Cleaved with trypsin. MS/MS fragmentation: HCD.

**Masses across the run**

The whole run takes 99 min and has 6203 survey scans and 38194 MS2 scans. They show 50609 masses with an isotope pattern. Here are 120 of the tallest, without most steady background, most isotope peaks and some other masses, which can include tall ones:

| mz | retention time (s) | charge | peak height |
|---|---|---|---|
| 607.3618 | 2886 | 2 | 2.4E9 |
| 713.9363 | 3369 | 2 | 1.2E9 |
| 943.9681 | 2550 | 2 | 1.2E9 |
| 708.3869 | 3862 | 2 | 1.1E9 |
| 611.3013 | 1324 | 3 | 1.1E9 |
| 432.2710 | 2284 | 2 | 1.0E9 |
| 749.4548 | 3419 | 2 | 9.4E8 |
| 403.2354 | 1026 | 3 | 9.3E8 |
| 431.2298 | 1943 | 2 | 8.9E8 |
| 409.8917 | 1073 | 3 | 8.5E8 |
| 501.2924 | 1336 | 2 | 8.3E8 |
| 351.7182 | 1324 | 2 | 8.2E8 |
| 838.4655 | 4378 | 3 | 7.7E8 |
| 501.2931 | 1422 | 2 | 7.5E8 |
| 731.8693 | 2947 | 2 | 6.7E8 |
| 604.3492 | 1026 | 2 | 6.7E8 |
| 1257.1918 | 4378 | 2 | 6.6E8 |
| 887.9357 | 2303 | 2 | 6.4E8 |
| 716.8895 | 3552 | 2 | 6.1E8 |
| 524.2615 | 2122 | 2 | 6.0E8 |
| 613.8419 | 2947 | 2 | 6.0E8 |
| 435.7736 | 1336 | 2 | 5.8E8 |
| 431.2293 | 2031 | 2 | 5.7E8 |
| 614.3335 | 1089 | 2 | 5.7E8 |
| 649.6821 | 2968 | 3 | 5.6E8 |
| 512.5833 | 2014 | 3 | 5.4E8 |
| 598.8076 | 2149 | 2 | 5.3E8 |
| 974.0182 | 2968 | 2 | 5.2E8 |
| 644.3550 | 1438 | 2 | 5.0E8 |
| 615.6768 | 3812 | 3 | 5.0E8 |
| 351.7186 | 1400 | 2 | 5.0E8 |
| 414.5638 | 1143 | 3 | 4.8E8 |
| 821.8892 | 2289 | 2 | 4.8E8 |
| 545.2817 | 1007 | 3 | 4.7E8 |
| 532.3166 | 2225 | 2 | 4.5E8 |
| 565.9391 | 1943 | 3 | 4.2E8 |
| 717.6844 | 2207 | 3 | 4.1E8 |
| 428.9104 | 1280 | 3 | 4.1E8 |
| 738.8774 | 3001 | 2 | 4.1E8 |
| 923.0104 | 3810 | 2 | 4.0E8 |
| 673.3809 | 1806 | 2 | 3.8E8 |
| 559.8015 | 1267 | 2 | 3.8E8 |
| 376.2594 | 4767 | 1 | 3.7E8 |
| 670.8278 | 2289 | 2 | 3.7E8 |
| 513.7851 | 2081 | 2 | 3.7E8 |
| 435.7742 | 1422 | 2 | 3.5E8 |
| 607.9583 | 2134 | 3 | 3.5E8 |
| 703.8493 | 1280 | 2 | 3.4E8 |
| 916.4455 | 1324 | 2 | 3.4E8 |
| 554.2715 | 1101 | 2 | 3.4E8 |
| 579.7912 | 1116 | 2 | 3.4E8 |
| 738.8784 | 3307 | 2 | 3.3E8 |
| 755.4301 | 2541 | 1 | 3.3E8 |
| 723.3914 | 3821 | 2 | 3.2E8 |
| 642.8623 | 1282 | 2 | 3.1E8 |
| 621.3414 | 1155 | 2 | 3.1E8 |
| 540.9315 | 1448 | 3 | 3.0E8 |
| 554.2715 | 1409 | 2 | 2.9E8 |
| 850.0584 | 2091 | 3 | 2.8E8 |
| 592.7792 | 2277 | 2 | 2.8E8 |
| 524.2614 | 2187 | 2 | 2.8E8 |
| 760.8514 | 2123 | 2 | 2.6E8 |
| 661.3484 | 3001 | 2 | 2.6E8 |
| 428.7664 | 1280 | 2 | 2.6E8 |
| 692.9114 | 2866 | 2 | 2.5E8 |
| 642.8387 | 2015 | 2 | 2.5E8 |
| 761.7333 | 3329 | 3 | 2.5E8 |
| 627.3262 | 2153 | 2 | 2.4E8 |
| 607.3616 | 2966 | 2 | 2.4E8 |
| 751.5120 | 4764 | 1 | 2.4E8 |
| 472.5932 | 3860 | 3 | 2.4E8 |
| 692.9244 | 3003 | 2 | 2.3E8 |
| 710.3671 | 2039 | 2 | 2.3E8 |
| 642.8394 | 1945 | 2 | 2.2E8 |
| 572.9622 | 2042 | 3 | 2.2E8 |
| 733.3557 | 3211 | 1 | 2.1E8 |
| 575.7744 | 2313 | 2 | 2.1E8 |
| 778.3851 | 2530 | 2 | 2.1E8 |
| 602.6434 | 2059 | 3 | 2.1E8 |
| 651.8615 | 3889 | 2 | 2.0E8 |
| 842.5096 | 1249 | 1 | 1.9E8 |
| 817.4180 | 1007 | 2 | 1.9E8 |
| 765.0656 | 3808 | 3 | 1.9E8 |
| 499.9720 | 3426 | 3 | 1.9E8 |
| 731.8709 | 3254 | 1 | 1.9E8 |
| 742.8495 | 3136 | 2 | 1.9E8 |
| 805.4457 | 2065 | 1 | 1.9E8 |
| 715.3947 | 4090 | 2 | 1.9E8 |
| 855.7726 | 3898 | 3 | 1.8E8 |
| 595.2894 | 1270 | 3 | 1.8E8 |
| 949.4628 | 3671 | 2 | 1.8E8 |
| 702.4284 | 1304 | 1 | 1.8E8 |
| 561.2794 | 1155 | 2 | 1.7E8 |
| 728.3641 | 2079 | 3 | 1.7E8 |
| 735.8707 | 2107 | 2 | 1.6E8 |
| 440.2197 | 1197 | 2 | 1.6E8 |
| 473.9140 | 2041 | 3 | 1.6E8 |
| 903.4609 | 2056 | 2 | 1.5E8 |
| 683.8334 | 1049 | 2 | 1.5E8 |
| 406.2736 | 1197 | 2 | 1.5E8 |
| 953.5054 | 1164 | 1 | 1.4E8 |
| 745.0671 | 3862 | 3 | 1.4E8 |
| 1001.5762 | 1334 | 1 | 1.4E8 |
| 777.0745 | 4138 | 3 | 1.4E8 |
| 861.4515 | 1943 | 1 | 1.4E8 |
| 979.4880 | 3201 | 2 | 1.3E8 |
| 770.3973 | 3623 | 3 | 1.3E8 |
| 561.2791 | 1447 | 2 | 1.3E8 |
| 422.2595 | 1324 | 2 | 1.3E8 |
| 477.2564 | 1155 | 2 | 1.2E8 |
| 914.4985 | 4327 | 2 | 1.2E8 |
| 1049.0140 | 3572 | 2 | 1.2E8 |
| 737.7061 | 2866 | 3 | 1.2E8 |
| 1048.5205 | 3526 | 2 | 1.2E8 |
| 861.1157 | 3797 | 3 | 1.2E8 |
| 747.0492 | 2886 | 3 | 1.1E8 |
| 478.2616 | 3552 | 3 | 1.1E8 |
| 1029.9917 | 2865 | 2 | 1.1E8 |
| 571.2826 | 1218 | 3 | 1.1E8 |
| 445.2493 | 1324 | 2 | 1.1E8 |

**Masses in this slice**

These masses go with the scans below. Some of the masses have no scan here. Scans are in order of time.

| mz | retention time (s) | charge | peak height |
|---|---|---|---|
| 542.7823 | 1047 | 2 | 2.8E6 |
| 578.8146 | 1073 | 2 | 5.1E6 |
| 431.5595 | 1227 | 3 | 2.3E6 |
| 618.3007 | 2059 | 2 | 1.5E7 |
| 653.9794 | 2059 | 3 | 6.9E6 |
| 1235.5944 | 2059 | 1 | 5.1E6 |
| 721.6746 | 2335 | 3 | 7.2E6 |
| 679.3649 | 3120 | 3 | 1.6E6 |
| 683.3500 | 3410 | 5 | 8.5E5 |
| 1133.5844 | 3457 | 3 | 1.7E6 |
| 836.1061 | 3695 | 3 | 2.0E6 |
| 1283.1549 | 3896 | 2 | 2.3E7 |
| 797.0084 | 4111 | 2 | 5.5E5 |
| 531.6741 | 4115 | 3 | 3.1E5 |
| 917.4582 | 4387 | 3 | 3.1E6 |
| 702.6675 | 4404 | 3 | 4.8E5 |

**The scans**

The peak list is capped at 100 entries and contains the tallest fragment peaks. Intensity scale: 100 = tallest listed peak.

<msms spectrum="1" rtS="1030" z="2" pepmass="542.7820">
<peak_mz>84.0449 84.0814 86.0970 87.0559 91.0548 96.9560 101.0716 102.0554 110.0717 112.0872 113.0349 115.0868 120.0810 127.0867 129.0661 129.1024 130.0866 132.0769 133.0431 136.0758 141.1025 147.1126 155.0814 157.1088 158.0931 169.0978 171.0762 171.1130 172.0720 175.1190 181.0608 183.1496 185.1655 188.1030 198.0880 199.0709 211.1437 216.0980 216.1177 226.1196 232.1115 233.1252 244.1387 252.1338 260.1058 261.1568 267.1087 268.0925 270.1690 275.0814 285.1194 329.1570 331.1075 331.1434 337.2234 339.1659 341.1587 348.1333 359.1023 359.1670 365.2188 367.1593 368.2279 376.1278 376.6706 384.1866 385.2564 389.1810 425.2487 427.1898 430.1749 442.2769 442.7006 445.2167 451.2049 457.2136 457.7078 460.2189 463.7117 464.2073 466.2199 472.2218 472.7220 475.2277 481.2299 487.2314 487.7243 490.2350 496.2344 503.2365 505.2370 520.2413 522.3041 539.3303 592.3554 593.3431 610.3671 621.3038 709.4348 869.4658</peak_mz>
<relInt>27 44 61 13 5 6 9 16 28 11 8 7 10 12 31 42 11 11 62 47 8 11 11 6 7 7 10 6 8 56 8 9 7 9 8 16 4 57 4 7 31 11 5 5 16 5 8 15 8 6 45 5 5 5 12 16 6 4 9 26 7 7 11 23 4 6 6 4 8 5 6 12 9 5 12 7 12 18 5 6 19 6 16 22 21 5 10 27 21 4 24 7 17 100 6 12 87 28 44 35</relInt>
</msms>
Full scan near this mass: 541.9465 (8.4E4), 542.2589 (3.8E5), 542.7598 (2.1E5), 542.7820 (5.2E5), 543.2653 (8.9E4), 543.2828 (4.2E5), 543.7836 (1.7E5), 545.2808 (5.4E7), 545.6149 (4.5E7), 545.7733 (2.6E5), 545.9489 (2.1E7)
Identified fragments:
175.1190 → y1
385.2564 → y3
442.2769 → y4
539.3303 → y5
270.1690 → y5²⁺
610.3671 → y6
709.4348 → y7
869.4658 → y8
216.0980 → b2
376.1278 → b3
157.1088 → y1-H2O
158.0931 → y1-NH3
368.2279 → y3-NH3
425.2487 → y4-NH3
522.3041 → y5-NH3
593.3431 → y6-NH3
198.0880 → b2-H2O
199.0709 → b2-NH3
359.1023 → b3-NH3
188.1030 → a2
348.1333 → a3
226.1196 → int. APG
252.1338 → int. PGP
331.1434 → int. C[Carbamidomethyl]VA
365.2188 → int. PGPI
86.0970 → imm L/I
87.0559 → imm N
112.0872 → imm R-NH3
133.0431 → imm C(cam)
Top candidate: TNC[Carbamidomethyl]VAPGPIR
Confidence: 0.99

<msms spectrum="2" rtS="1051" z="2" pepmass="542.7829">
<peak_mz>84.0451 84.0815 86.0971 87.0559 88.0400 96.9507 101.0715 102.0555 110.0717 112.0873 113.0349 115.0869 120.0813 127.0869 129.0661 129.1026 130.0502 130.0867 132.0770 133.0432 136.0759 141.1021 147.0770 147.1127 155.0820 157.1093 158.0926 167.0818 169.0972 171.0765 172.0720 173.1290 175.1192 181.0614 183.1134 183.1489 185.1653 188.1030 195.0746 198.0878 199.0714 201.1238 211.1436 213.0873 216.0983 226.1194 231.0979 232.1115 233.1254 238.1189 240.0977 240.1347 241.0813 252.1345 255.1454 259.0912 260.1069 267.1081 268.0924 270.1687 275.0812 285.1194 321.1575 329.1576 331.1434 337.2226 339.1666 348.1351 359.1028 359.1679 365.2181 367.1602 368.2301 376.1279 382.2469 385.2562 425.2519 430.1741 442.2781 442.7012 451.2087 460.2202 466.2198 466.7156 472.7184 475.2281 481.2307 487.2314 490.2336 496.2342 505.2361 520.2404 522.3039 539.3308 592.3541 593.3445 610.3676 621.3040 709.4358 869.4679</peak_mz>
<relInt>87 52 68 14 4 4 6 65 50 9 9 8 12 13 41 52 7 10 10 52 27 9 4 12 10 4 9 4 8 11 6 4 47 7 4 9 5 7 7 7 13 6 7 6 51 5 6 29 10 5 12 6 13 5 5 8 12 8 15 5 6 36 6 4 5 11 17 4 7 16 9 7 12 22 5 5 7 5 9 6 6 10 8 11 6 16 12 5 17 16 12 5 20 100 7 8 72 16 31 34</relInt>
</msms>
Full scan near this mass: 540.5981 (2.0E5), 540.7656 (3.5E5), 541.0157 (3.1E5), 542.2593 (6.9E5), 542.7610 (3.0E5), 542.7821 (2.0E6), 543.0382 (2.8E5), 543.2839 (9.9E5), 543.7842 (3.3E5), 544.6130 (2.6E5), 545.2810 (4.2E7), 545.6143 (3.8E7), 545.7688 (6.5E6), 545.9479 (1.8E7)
Same precursor as scan 1 and at about the same time. Recurring here: that scan's y1, y3, y4, y5, y5²⁺, y6, y7 and y8.
Identified fragments:
175.1192 → y1
385.2562 → y3
442.2781 → y4
539.3308 → y5
270.1687 → y5²⁺
610.3676 → y6
709.4358 → y7
869.4679 → y8
216.0983 → b2
376.1279 → b3
157.1093 → y1-H2O
158.0926 → y1-NH3
368.2301 → y3-NH3
425.2519 → y4-NH3
522.3039 → y5-NH3
593.3445 → y6-NH3
198.0878 → b2-H2O
199.0714 → b2-NH3
359.1028 → b3-NH3
188.1030 → a2
348.1351 → a3
226.1194 → int. APG
252.1345 → int. PGP
331.1434 → int. C[Carbamidomethyl]VA
365.2181 → int. PGPI
86.0971 → imm L/I
87.0559 → imm N
112.0873 → imm R-NH3
133.0432 → imm C(cam)
Top candidate: TNC[Carbamidomethyl]VAPGPIR
Confidence: 0.99

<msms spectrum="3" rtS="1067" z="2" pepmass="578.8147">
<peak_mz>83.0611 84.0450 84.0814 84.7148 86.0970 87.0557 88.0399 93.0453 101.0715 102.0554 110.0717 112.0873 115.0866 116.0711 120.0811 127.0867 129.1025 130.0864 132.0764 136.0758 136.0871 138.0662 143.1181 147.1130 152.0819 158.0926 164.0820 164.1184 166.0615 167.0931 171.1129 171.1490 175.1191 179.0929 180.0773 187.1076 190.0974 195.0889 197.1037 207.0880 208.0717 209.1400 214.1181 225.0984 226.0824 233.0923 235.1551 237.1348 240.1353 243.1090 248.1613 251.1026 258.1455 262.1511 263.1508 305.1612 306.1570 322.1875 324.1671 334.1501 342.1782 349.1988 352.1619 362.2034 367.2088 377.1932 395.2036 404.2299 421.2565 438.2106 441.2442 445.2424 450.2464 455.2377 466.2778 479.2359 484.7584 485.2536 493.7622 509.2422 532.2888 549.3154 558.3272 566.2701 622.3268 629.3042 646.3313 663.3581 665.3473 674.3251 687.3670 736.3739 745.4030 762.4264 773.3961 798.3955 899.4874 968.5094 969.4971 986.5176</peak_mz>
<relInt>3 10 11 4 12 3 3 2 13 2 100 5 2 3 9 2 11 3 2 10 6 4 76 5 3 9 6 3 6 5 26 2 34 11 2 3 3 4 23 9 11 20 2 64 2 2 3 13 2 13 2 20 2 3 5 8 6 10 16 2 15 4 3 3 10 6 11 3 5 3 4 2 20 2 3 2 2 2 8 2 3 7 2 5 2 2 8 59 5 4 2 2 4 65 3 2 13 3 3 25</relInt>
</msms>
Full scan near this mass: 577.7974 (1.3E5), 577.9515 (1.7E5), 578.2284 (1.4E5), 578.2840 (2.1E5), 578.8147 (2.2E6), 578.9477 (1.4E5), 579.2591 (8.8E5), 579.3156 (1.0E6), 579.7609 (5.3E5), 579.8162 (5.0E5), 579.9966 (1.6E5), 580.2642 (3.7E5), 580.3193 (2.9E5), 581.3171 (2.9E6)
Identified fragments:
175.1191 → y1
322.1875 → y2
421.2565 → y3
549.3154 → y4
663.3581 → y5
762.4264 → y6
899.4874 → y7
450.2464 → y7²⁺
986.5176 → y8
493.7622 → y8²⁺
171.1129 → b2
258.1455 → b3
395.2036 → b4
736.3739 → b7
158.0926 → y1-NH3
305.1612 → y2-NH3
404.2299 → y3-NH3
532.2888 → y4-NH3
646.3313 → y5-NH3
745.4030 → y6-NH3
968.5094 → y8-H2O
969.4971 → y8-NH3
484.7584 → y8-H2O²⁺
485.2536 → y8-NH3²⁺
240.1353 → b3-H2O
377.1932 → b4-H2O
143.1181 → a2
367.2088 → a4
187.1076 → int. VS
197.1037 → int. SH-CO
207.0880 → int. SH-H2O
209.1400 → int. HV-CO
214.1181 → int. VN
225.0984 → int. SH
237.1348 → int. HV
243.1090 → int. NQ
306.1570 → int. VSH-H2O
324.1671 → int. VSH
342.1782 → int. VNQ
438.2106 → int. SHVN
441.2442 → int. VNQV
479.2359 → int. HVNQ
84.0450 → imm Q-NH3
87.0557 → imm N
101.0715 → imm Q
110.0717 → imm H
112.0873 → imm R-NH3
120.0811 → imm F
Top candidate: AVSHVNQVFR
Confidence: 0.99

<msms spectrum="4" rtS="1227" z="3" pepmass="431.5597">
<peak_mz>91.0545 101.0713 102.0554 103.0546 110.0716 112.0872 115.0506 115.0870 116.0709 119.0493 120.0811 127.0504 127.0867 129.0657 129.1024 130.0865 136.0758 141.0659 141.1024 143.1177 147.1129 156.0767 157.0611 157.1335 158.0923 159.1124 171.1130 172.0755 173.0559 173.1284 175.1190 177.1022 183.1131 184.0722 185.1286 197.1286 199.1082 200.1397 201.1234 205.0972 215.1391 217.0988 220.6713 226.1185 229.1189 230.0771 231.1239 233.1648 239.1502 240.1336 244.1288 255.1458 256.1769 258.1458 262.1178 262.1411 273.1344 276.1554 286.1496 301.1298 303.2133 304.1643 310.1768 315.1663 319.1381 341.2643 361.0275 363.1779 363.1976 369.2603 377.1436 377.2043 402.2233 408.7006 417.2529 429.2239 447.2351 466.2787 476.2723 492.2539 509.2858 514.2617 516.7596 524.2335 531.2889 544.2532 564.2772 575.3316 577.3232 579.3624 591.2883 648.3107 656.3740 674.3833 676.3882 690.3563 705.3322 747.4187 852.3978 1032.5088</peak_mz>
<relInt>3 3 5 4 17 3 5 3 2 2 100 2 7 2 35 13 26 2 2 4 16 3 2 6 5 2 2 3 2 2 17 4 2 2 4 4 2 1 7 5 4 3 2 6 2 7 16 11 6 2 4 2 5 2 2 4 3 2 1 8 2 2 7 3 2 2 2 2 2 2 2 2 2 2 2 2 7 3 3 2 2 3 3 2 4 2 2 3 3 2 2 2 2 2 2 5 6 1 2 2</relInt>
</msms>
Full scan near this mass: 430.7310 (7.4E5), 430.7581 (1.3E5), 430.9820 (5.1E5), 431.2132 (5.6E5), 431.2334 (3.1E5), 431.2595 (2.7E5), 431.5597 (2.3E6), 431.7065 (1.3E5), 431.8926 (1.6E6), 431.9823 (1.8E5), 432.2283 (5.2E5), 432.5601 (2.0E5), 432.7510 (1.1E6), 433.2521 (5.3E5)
Identified fragments:
147.1129 → y1
310.1768 → y2
447.2351 → y3
575.3316 → y4
690.3563 → y5
402.2233 → y6²⁺
1032.5088 → y9
516.7596 → y9²⁺
492.2539 → b9²⁺
129.1024 → y1-H2O
130.0865 → y1-NH3
429.2239 → y3-H2O
233.1648 → a2
115.0506 → int. GG
173.0559 → int. GD
177.1022 → int. FG-CO
201.1234 → int. DI-CO
205.0972 → int. FG
229.1189 → int. DI
230.0771 → int. GGD
244.1288 → int. DK
262.1178 → int. FGG
273.1344 → int. HY-CO
301.1298 → int. HY
377.1436 → int. FGGD
544.2532 → int. DKHY
110.0716 → imm H
120.0811 → imm F
136.0758 → imm Y
Top candidate: LFGGDIDKHYK
Confidence: 0.90
Alternatives: IFGGDIDKHYK, 0.05
The sequence fits with Ile and with Leu.

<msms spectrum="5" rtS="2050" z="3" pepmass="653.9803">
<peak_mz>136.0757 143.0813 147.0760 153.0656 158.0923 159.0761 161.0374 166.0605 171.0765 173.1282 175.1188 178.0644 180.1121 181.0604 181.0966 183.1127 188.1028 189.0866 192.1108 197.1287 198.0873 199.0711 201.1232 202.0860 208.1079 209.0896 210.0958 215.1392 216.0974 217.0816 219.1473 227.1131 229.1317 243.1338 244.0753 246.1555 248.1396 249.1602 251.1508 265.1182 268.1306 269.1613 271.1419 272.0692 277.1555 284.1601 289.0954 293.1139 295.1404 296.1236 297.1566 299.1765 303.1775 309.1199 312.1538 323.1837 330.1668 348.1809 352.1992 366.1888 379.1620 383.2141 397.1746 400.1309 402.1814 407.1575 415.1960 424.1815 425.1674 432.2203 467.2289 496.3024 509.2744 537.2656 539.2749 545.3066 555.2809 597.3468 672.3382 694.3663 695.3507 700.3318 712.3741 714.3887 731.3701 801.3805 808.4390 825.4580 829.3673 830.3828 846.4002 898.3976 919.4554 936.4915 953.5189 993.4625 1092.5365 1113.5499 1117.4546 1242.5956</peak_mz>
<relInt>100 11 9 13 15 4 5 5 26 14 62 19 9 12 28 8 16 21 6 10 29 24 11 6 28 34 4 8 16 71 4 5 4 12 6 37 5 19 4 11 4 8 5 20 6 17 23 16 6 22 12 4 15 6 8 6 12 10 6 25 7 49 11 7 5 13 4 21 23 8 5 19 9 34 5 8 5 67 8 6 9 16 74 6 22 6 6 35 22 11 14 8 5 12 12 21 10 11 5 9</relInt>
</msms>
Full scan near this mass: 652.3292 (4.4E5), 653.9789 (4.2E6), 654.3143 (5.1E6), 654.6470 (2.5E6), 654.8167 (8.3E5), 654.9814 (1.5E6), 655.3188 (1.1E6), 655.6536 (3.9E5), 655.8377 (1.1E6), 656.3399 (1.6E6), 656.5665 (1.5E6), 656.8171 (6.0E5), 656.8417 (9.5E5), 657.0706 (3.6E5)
Identified fragments:
175.1188 → y1
246.1555 → y2
383.2141 → y3
192.1108 → y3²⁺
496.3024 → y4
597.3468 → y5
299.1765 → y5²⁺
712.3741 → y6
825.4580 → y7
953.5189 → y8
1113.5499 → y9
1242.5956 → y10
555.2809 → b5
158.0923 → y1-NH3
229.1317 → y2-NH3
366.1888 → y3-NH3
694.3663 → y6-H2O
695.3507 → y6-NH3
348.1809 → y6-NH3²⁺
808.4390 → y7-NH3
936.4915 → y8-NH3
208.1079 → b2-H2O
209.0896 → b2-NH3
295.1404 → b3-H2O
296.1236 → b3-NH3
424.1815 → b4-H2O
425.1674 → b4-NH3
537.2656 → b5-H2O
700.3318 → b6-H2O
829.3673 → b7-H2O
1117.4546 → b9-H2O
189.0866 → int. SE-CO
197.1287 → int. TI-H2O
199.0711 → int. SE-H2O
215.1392 → int. TI
217.0816 → int. SE
243.1338 → int. EL
249.1602 → int. LY-CO
251.1508 → int. IH
265.1182 → int. YE-CO
277.1555 → int. LY
289.0954 → int. C[Carbamidomethyl]Q
293.1139 → int. YE
312.1538 → int. SEL-H2O
330.1668 → int. SEL
352.1992 → int. TIH
402.1814 → int. C[Carbamidomethyl]QL
136.0757 → imm Y
Top candidate: QPSELYEC[Carbamidomethyl]QLDTIHAR
Confidence: 0.99

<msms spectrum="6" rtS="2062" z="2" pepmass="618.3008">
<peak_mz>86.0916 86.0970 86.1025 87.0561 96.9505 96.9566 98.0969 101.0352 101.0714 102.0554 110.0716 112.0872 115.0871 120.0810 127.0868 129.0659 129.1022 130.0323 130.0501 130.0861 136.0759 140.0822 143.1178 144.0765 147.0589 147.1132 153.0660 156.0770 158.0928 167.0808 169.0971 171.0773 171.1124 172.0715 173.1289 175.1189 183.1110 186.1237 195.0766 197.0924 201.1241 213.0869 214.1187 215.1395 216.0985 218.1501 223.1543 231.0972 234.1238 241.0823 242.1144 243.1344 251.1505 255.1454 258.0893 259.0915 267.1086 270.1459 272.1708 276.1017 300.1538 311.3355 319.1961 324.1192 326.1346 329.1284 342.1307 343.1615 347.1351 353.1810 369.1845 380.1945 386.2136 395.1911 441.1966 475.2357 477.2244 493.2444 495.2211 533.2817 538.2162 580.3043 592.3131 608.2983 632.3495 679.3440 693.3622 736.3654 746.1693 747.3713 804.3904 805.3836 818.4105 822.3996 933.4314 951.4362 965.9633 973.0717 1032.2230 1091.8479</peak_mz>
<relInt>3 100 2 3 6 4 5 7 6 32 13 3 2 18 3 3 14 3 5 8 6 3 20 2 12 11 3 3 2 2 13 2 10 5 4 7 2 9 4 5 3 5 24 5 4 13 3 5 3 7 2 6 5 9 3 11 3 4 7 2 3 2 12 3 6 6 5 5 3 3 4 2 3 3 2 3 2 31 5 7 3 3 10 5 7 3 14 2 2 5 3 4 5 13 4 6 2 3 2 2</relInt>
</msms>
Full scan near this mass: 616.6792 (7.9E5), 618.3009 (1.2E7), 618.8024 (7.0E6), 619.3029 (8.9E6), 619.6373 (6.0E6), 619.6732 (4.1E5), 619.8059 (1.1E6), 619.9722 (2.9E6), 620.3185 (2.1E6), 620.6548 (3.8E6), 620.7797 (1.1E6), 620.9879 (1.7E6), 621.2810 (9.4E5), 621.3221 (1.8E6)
Identified fragments:
147.1132 → y1
218.1501 → y2
319.1961 → y3
592.3131 → y5
693.3622 → y6
822.3996 → y7
951.4362 → y8
172.0715 → b2
129.1022 → y1-H2O
130.0861 → y1-NH3
201.1241 → y2-NH3
804.3904 → y7-H2O
805.3836 → y7-NH3
933.4314 → y8-H2O
87.0561 → a1
144.0765 → a2
300.1538 → int. GLE
86.0970 → imm L/I
102.0554 → imm E
Top candidate: NGLEETIC[Carbamidomethyl]TAK
Confidence: 0.99

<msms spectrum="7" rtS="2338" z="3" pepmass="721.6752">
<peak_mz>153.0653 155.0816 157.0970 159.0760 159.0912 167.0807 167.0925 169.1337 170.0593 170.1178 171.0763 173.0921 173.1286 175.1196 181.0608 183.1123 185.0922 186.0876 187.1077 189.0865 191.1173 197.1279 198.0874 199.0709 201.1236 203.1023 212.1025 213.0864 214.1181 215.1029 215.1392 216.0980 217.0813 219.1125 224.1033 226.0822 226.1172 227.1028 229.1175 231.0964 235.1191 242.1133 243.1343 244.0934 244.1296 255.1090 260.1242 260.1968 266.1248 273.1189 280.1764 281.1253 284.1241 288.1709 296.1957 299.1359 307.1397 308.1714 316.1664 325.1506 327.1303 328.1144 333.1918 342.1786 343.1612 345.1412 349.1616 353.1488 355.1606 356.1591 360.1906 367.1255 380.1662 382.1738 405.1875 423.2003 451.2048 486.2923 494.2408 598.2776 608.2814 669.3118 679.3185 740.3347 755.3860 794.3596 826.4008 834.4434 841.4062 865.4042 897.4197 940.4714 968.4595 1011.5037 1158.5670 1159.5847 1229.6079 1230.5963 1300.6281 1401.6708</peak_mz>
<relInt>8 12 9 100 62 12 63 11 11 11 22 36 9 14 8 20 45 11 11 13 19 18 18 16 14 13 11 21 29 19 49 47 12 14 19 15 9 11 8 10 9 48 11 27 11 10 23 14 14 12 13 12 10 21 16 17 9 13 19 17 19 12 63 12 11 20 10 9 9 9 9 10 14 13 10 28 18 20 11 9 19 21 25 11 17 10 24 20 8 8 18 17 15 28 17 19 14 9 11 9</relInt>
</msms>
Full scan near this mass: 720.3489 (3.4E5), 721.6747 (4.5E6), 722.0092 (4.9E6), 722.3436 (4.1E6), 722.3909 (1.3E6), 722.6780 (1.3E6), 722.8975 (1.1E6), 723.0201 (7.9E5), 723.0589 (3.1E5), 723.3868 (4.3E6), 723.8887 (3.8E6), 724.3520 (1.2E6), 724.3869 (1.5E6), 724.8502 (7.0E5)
Identified fragments:
333.1918 → y2
755.3860 → y5
940.4714 → y7
1011.5037 → y8
1158.5670 → y9
1229.6079 → y10
1300.6281 → y11
1401.6708 → y12
159.0760 → b2
260.1242 → b3
316.1664 → y2-NH3
216.0980 → y3-NH3²⁺
242.1133 → b3-H2O
299.1359 → b4-H2O
226.1172 → int. TAA-H2O
244.1296 → int. TAA
327.1303 → int. TNE-H2O
345.1412 → int. TNE
380.1662 → int. NAH[Carbamidomethyl]
423.2003 → int. H[Carbamidomethyl]ID
451.2048 → int. ANAH[Carbamidomethyl]
159.0912 → imm W
Top candidate: SATGTTNETAAFANAH[Carbamidomethyl]IDWK
Confidence: 0.60
Alternatives: SATGTTNETAAFANAHID[Carbamidomethyl]WK, 0.15
These differ only in where the modification sits.

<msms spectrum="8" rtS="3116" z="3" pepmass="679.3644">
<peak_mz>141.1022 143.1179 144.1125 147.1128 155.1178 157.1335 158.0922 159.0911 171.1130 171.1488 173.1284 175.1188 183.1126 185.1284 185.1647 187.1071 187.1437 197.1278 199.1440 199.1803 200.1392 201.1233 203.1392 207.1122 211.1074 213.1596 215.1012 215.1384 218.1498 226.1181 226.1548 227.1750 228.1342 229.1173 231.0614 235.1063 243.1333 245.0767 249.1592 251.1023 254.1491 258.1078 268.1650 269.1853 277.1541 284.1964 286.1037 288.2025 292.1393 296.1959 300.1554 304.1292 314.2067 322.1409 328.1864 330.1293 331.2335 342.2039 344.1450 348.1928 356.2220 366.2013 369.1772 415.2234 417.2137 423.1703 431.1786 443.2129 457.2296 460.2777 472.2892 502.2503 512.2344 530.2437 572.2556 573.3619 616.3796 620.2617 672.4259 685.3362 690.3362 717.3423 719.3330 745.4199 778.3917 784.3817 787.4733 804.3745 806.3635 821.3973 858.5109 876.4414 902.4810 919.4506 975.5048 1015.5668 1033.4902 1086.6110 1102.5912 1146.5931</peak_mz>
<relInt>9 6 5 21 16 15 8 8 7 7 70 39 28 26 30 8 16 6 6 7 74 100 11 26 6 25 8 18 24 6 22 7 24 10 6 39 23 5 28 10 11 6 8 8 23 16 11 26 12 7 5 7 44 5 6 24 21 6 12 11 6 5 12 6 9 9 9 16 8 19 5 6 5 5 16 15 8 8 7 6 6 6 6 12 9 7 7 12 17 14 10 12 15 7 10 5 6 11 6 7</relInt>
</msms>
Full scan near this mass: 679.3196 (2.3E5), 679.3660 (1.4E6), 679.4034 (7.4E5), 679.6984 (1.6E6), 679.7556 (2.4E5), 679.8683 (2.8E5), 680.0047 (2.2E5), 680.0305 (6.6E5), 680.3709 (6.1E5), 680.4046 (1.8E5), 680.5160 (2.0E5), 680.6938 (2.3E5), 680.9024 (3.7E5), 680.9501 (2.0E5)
Identified fragments:
147.1128 → y1
218.1498 → y2
331.2335 → y3
460.2777 → y4
573.3619 → y5
672.4259 → y6
902.4810 → y8
1015.5668 → y9
1102.5912 → y10
228.1342 → b2
821.3973 → b7
201.1233 → y2-NH3
314.2067 → y3-NH3
211.1074 → b2-NH3
690.3362 → b6-NH3
804.3745 → b7-NH3
200.1392 → a2
328.1864 → int. DVI
330.1293 → int. DDV
342.2039 → int. VIE
344.1450 → int. LDD
423.1703 → int. HNGN
431.1786 → int. SLDD
443.2129 → int. LDDV
457.2296 → int. DVIE
Top candidate: NIK[Carbamyl]HNGNISLDDVIEIAK
Confidence: 0.85

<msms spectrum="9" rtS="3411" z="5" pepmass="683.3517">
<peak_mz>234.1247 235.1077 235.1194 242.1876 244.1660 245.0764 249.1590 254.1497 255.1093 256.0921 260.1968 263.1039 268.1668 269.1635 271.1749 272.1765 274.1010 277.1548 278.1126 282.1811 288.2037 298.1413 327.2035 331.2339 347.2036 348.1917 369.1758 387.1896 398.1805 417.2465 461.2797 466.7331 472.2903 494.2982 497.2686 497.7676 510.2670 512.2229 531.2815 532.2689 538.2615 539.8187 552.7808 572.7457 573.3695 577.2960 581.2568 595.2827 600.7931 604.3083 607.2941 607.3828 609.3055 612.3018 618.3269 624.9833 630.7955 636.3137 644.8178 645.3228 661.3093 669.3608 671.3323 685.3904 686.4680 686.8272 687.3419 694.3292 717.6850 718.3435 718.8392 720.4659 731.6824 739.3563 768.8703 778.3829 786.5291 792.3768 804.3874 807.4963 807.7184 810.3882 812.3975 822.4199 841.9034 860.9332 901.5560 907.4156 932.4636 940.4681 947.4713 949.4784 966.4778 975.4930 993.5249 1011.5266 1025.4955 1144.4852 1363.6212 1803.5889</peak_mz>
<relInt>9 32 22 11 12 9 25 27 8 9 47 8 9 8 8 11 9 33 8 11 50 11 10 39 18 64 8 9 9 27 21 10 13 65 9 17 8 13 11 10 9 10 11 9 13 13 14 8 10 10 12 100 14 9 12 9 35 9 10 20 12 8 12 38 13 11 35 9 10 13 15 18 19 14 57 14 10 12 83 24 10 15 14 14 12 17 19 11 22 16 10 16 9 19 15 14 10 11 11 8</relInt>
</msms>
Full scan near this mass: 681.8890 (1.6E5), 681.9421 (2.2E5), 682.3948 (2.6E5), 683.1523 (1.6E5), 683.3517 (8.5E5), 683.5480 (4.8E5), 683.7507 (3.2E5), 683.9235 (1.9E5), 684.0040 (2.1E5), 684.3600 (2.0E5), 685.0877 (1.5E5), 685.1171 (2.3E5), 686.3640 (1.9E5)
Identified fragments:
260.1968 → y2
331.2339 → y3
494.2982 → y4
607.3828 → y5
720.4659 → y6
807.4963 → y7
461.2797 → y8²⁺
538.2615 → b5
595.2827 → b6
298.1413 → b6²⁺
932.4636 → b9
466.7331 → b9²⁺
645.3228 → b12²⁺
718.8392 → b13²⁺
792.3768 → b14²⁺
841.9034 → b15²⁺
807.7184 → b21³⁺
242.1876 → y2-H2O
254.1497 → b3-H2O
244.1660 → a3
510.2670 → a5
348.1917 → int. IYA
398.1805 → int. PHY
512.2229 → int. PHYN
739.3563 → int. PHYNLN
Top candidate: LSAEHGSLHK[Methyl]NTM[Oxidation]FVPHYNLNANSIIYALK
Confidence: 0.85

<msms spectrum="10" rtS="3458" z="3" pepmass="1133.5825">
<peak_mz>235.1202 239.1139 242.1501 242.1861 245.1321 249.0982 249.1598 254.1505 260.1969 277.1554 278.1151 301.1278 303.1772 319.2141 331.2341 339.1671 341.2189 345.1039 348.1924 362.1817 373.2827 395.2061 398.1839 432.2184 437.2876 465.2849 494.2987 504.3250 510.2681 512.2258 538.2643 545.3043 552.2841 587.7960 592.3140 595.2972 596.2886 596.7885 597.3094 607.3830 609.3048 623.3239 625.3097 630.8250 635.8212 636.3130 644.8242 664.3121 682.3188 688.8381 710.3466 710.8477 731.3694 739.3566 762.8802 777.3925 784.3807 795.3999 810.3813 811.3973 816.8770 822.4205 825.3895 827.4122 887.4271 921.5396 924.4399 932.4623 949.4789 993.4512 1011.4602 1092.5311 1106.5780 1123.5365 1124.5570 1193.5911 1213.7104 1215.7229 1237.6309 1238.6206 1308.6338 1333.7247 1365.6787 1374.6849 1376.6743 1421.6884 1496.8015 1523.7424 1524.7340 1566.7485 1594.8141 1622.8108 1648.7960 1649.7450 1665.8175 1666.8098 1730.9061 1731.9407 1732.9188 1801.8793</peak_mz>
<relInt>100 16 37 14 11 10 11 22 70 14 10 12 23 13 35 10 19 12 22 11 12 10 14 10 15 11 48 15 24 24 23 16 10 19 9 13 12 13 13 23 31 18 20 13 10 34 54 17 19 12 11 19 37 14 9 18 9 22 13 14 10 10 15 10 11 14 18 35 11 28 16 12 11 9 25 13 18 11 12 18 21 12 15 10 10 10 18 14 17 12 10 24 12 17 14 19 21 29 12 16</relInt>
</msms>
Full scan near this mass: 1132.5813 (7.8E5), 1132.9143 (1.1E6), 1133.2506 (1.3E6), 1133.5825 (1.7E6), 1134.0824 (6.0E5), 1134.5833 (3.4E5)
Against scan 9, this peptide measures about 14.00 Da lighter. Shared peaks include that scan's b5, b9, y2, y3, y4 and y5.
Identified fragments:
260.1969 → y2
331.2341 → y3
494.2987 → y4
607.3830 → y5
921.5396 → y8
1333.7247 → y12
1496.8015 → y13
1730.9061 → y15
538.2643 → b5
682.3188 → b7
795.3999 → b8
932.4623 → b9
587.7960 → b11²⁺
242.1861 → y2-H2O
545.3043 → y10-NH3²⁺
254.1505 → b3-H2O
664.3121 → b7-H2O
777.3925 → b8-H2O
510.2681 → a5
348.1924 → int. IYA
395.2061 → int. HGSL
398.1839 → int. PHY
512.2258 → int. PHYN
625.3097 → int. PHYNL
739.3566 → int. PHYNLN
Top candidate: LSAEHGSLHKNTM[Oxidation]FVPHYNLNANSIIYALK
Confidence: 0.90

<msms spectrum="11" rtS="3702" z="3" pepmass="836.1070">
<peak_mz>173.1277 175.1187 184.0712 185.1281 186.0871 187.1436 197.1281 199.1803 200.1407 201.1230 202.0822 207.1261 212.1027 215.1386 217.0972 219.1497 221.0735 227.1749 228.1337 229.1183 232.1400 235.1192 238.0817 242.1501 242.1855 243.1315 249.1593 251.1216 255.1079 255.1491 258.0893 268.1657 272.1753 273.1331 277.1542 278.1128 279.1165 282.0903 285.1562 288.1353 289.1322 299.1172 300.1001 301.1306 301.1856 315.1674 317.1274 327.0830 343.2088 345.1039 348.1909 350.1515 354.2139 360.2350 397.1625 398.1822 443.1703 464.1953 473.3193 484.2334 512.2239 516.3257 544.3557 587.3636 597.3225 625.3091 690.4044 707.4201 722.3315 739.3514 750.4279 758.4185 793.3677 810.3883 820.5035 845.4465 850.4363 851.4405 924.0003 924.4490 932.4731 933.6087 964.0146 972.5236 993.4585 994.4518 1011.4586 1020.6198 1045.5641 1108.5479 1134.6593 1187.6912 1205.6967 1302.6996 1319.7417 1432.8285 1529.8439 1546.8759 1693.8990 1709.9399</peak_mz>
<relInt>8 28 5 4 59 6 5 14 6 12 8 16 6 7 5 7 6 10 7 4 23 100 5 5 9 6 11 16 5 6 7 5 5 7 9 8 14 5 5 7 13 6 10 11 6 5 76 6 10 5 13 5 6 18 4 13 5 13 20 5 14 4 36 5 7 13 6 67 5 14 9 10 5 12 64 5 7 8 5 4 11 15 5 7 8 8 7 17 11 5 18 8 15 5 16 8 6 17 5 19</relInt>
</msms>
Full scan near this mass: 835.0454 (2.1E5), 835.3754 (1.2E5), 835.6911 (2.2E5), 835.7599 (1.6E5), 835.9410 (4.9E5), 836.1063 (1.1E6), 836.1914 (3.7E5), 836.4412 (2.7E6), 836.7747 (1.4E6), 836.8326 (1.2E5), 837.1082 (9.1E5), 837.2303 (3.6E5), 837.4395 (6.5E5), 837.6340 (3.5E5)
Identified fragments:
175.1187 → y1
232.1400 → y2
360.2350 → y3
473.3193 → y4
544.3557 → y5
707.4201 → y6
354.2139 → y6²⁺
820.5035 → y7
1020.6198 → y9
1134.6593 → y10
1205.6967 → y11
1319.7417 → y12
1432.8285 → y13
1546.8759 → y14
1709.9399 → y15
924.0003 → y16²⁺
972.5236 → y17²⁺
186.0871 → b2
317.1274 → b3
464.1953 → b4
343.2088 → y3-NH3
1187.6912 → y11-H2O
1529.8439 → y14-NH3
964.0146 → y17-NH3²⁺
299.1172 → b3-H2O
300.1001 → b3-NH3
289.1322 → a3
173.1277 → int. SI-CO
184.0712 → int. NS-H2O
185.1281 → int. AL
197.1281 → int. VP
199.1803 → int. II-CO
200.1407 → int. NL-CO
201.1230 → int. SI
202.0822 → int. NS
207.1261 → int. PH-CO
227.1749 → int. II
228.1337 → int. NL
235.1192 → int. PH
242.1855 → int. LK
249.1593 → int. IY-CO
251.1216 → int. MF-CO
273.1331 → int. HY-CO
277.1542 → int. IY
278.1128 → int. YN
279.1165 → int. MF
301.1306 → int. HY
315.1674 → int. NSI
348.1909 → int. IYA
350.1515 → int. AMF
398.1822 → int. PHY
512.2239 → int. PHYN
625.3091 → int. PHYNL
739.3514 → int. PHYNLN
Top candidate: NAMFVPHYNLNANSIIYALKGR
Confidence: 0.50
Alternatives: NAMFVPHYNLNANSILYALKGR, 0.50
The sequence fits with Ile and with Leu.

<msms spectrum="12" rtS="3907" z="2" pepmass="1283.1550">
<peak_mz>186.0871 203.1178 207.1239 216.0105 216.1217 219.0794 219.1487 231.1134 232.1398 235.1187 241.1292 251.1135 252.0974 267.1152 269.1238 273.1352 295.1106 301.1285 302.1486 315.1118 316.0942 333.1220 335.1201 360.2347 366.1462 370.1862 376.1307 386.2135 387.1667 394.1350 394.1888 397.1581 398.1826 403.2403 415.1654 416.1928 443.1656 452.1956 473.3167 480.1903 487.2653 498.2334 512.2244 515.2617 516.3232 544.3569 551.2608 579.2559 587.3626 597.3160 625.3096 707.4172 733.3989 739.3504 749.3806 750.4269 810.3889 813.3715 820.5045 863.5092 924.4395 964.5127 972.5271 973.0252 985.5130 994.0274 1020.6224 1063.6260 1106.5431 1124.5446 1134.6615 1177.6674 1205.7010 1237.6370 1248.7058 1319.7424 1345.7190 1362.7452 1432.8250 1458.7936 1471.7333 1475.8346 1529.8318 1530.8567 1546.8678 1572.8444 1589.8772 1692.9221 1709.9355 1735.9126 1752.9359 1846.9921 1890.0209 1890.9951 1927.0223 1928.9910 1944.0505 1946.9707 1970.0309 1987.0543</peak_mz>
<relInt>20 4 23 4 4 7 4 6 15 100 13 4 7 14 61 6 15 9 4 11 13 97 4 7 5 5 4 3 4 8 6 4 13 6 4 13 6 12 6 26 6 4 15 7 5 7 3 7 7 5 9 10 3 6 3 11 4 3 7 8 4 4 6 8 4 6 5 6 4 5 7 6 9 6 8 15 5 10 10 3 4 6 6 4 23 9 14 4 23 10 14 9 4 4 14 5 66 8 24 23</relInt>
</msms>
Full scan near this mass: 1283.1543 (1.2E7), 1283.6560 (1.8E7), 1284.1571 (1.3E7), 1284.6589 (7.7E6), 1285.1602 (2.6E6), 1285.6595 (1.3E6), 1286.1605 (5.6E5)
Identified fragments:
232.1398 → y2
403.2403 → y3
516.3232 → y4
587.3626 → y5
750.4269 → y6
863.5092 → y7
1063.6260 → y9
1177.6674 → y10
1248.7058 → y11
1362.7452 → y12
1475.8346 → y13
1589.8772 → y14
1752.9359 → y15
1987.0543 → y17
994.0274 → y17²⁺
186.0871 → b2
333.1220 → b3
480.1903 → b4
579.2559 → b5
813.3715 → b7
386.2135 → y3-NH3
733.3989 → y6-NH3
1345.7190 → y12-NH3
1458.7936 → y13-NH3
1572.8444 → y14-NH3
1735.9126 → y15-NH3
1970.0309 → y17-NH3
985.5130 → y17-NH3²⁺
269.1238 → b3-CH4SO
315.1118 → b3-H2O
316.0942 → b3-NH3
416.1928 → b4-CH4SO
515.2617 → b5-CH4SO
452.1956 → a4
551.2608 → a5
366.1462 → int. AM[Oxidation]F
398.1826 → int. PHY
512.2244 → int. PHYN
625.3096 → int. PHYNL
739.3504 → int. PHYNLN
Top candidate: NAM[Oxidation]FVPHYNLNANSIIYALK[Carbamyl]GR
Confidence: 0.35
Alternatives: NAM[Oxidation]FVPHYNLNANSILYALK[Carbamyl]GR, 0.35
The sequence fits with Ile and with Leu.

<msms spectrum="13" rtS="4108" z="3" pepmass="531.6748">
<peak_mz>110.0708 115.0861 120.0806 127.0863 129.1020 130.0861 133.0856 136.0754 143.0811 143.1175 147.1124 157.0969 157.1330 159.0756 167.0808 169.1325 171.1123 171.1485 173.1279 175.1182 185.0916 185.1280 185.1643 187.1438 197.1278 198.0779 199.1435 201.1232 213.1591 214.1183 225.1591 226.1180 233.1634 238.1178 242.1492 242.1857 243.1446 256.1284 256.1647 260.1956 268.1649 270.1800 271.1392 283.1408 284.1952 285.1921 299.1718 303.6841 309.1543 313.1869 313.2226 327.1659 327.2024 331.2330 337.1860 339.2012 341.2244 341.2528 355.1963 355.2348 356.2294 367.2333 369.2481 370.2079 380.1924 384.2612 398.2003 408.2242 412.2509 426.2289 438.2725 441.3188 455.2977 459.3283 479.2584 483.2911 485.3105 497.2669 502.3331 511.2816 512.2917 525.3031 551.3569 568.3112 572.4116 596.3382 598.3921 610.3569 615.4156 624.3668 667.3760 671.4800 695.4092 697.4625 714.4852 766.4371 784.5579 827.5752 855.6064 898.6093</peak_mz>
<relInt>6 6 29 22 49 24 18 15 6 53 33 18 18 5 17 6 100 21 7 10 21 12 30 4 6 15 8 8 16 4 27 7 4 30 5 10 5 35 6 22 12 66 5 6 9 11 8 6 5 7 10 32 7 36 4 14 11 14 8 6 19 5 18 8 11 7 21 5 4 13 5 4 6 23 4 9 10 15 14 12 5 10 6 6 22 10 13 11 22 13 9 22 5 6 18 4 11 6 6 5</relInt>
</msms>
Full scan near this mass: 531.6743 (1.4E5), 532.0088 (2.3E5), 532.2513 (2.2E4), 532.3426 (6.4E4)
Identified fragments:
147.1124 → y1
260.1956 → y2
331.2330 → y3
502.3331 → y4
615.4156 → y5
714.4852 → y6
827.5752 → y7
898.6093 → y8
171.1123 → b2
270.1800 → b3
369.2481 → b4
624.3668 → b7
695.4092 → b8
766.4371 → b9
129.1020 → y1-H2O
130.0861 → y1-NH3
313.2226 → y3-H2O
485.3105 → y4-NH3
598.3921 → y5-NH3
697.4625 → y6-NH3
143.1175 → a2
242.1857 → a3
341.2528 → a4
214.1183 → int. AAA
238.1178 → int. PSA-H2O
256.1284 → int. PSA
256.1647 → int. AAL
284.1952 → int. ALV
327.1659 → int. PSAA
327.2024 → int. AAAL
355.1963 → int. VPSA
355.2348 → int. AALV
356.2294 → int. IK[Carbamyl]A
367.2333 → int. AVVP
384.2612 → int. VIK[Carbamyl]
398.2003 → int. PSAAA
455.2977 → int. VIK[Carbamyl]A
Top candidate: VAVVPSAAALVIK[Carbamyl]ALK
Confidence: 0.90

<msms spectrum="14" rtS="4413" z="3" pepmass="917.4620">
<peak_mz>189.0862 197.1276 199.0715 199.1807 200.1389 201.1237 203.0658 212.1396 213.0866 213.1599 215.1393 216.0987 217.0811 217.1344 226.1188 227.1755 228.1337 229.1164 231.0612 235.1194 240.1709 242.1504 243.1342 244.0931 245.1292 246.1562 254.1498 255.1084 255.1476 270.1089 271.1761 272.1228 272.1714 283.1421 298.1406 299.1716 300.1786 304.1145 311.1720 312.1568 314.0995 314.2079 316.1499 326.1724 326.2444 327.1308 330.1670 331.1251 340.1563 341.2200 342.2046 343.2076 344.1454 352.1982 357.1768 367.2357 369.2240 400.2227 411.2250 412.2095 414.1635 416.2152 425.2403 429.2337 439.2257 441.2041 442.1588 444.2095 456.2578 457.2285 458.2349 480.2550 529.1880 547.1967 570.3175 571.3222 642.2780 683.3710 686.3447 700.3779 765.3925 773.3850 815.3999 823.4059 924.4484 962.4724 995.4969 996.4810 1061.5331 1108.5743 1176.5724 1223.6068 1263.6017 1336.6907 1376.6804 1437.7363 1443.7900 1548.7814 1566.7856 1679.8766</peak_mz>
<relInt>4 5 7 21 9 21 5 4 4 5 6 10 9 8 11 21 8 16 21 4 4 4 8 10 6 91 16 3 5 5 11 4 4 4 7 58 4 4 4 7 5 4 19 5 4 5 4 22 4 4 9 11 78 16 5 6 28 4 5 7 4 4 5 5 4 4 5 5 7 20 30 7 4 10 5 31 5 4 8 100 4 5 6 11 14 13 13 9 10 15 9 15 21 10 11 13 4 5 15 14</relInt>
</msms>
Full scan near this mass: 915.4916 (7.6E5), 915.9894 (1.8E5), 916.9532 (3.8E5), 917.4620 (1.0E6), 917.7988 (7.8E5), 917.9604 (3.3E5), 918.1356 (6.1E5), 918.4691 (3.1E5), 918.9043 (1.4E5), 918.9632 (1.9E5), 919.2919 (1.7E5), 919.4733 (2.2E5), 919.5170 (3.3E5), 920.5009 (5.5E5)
Identified fragments:
246.1562 → y2
458.2349 → y4
571.3222 → y5
686.3447 → y6
823.4059 → y7
412.2095 → y7²⁺
924.4484 → y8
995.4969 → y9
1108.5743 → y10
1223.6068 → y11
1336.6907 → y12
1437.7363 → y13
1566.7856 → y14
1679.8766 → y15
299.1716 → b3
441.2041 → y4-NH3
1548.7814 → y14-H2O
271.1761 → a3
304.1145 → int. SES
312.1568 → int. LSE-H2O
314.2079 → int. LLS
326.1724 → int. DIP
330.1670 → int. LSE
331.1251 → int. SQD
341.2200 → int. NLL
342.2046 → int. DIL
357.1768 → int. QDI
444.2095 → int. SQDI
Top candidate: ANLLSESQDILETIDLATHDIPDAR
Confidence: 0.90
Likely co-fragmented peptide: DDLLLSDVFDPFSPPR, 2+, precursor 916.96. Ions: b2 231.0612, y2 272.1714, b3 344.1454, y3 369.2240, y4 456.2578, b4 457.2285, b5 570.3175, y6 700.3779, y8 962.4724, y10 1176.5724, y11 1263.6017, y12 1376.6804

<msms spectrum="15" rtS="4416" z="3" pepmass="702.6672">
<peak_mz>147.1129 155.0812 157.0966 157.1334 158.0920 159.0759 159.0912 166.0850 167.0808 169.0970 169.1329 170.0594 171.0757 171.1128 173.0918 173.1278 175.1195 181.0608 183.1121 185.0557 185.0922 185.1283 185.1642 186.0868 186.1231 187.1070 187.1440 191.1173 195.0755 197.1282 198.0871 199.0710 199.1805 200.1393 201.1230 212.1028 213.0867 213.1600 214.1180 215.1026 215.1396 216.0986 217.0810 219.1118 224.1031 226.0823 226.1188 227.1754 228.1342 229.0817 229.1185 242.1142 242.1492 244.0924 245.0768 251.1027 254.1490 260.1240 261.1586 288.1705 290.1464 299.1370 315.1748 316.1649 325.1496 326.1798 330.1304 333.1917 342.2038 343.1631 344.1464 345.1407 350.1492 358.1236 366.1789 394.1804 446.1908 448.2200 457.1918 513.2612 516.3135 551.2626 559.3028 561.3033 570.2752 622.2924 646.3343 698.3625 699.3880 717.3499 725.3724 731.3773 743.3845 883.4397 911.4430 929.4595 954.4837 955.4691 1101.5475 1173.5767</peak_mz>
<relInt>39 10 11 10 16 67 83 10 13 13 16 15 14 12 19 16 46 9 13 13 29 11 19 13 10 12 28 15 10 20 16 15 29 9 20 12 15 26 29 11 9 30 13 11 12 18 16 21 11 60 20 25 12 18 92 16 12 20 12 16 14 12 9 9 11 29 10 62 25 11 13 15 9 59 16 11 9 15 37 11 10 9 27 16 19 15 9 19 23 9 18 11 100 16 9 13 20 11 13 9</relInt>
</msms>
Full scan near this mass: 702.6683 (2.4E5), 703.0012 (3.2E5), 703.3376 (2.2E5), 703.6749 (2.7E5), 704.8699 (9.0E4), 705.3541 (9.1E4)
Identified fragments:
147.1129 → y1
333.1917 → y2
448.2200 → y3
561.3033 → y4
698.3625 → y5
883.4397 → y7
954.4837 → y8
1101.5475 → y9
159.0759 → b2
260.1240 → b3
316.1649 → y2-NH3
216.0986 → y3-NH3²⁺
242.1142 → b3-H2O
299.1370 → b4-H2O
345.1407 → int. TNE
366.1789 → int. HID
394.1804 → int. ANAH
446.1908 → int. TTNE
159.0912 → imm W
Top candidate: SATGTTNETAAFANAHIDWK
Confidence: 0.99

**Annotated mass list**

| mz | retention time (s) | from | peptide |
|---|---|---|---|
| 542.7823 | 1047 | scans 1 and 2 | TNC[Carbamidomethyl]VAPGPIR |
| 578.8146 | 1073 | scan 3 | AVSHVNQVFR |
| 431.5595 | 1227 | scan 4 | LFGGDIDKHYK |
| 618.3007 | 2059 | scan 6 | NGLEETIC[Carbamidomethyl]TAK |
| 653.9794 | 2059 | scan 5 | QPSELYEC[Carbamidomethyl]QLDTIHAR |
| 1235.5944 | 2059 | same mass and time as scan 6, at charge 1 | NGLEETIC[Carbamidomethyl]TAK |
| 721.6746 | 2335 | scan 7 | SATGTTNETAAFANAH[Carbamidomethyl]IDWK (uncertain) |
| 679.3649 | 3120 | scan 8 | NIK[Carbamyl]HNGNISLDDVIEIAK |
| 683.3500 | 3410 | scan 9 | LSAEHGSLHK[Methyl]NTM[Oxidation]FVPHYNLNANSIIYALK |
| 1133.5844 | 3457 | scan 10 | LSAEHGSLHKNTM[Oxidation]FVPHYNLNANSIIYALK |
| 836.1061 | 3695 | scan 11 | NAMFVPHYNLNANSIIYALKGR (I or L uncertain) |
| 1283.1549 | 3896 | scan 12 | NAM[Oxidation]FVPHYNLNANSIIYALK[Carbamyl]GR (only a guess) |
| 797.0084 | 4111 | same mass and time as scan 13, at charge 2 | VAVVPSAAALVIK[Carbamyl]ALK |
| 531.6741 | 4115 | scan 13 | VAVVPSAAALVIK[Carbamyl]ALK |
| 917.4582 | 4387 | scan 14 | ANLLSESQDILETIDLATHDIPDAR |
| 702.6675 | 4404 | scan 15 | SATGTTNETAAFANAHIDWK |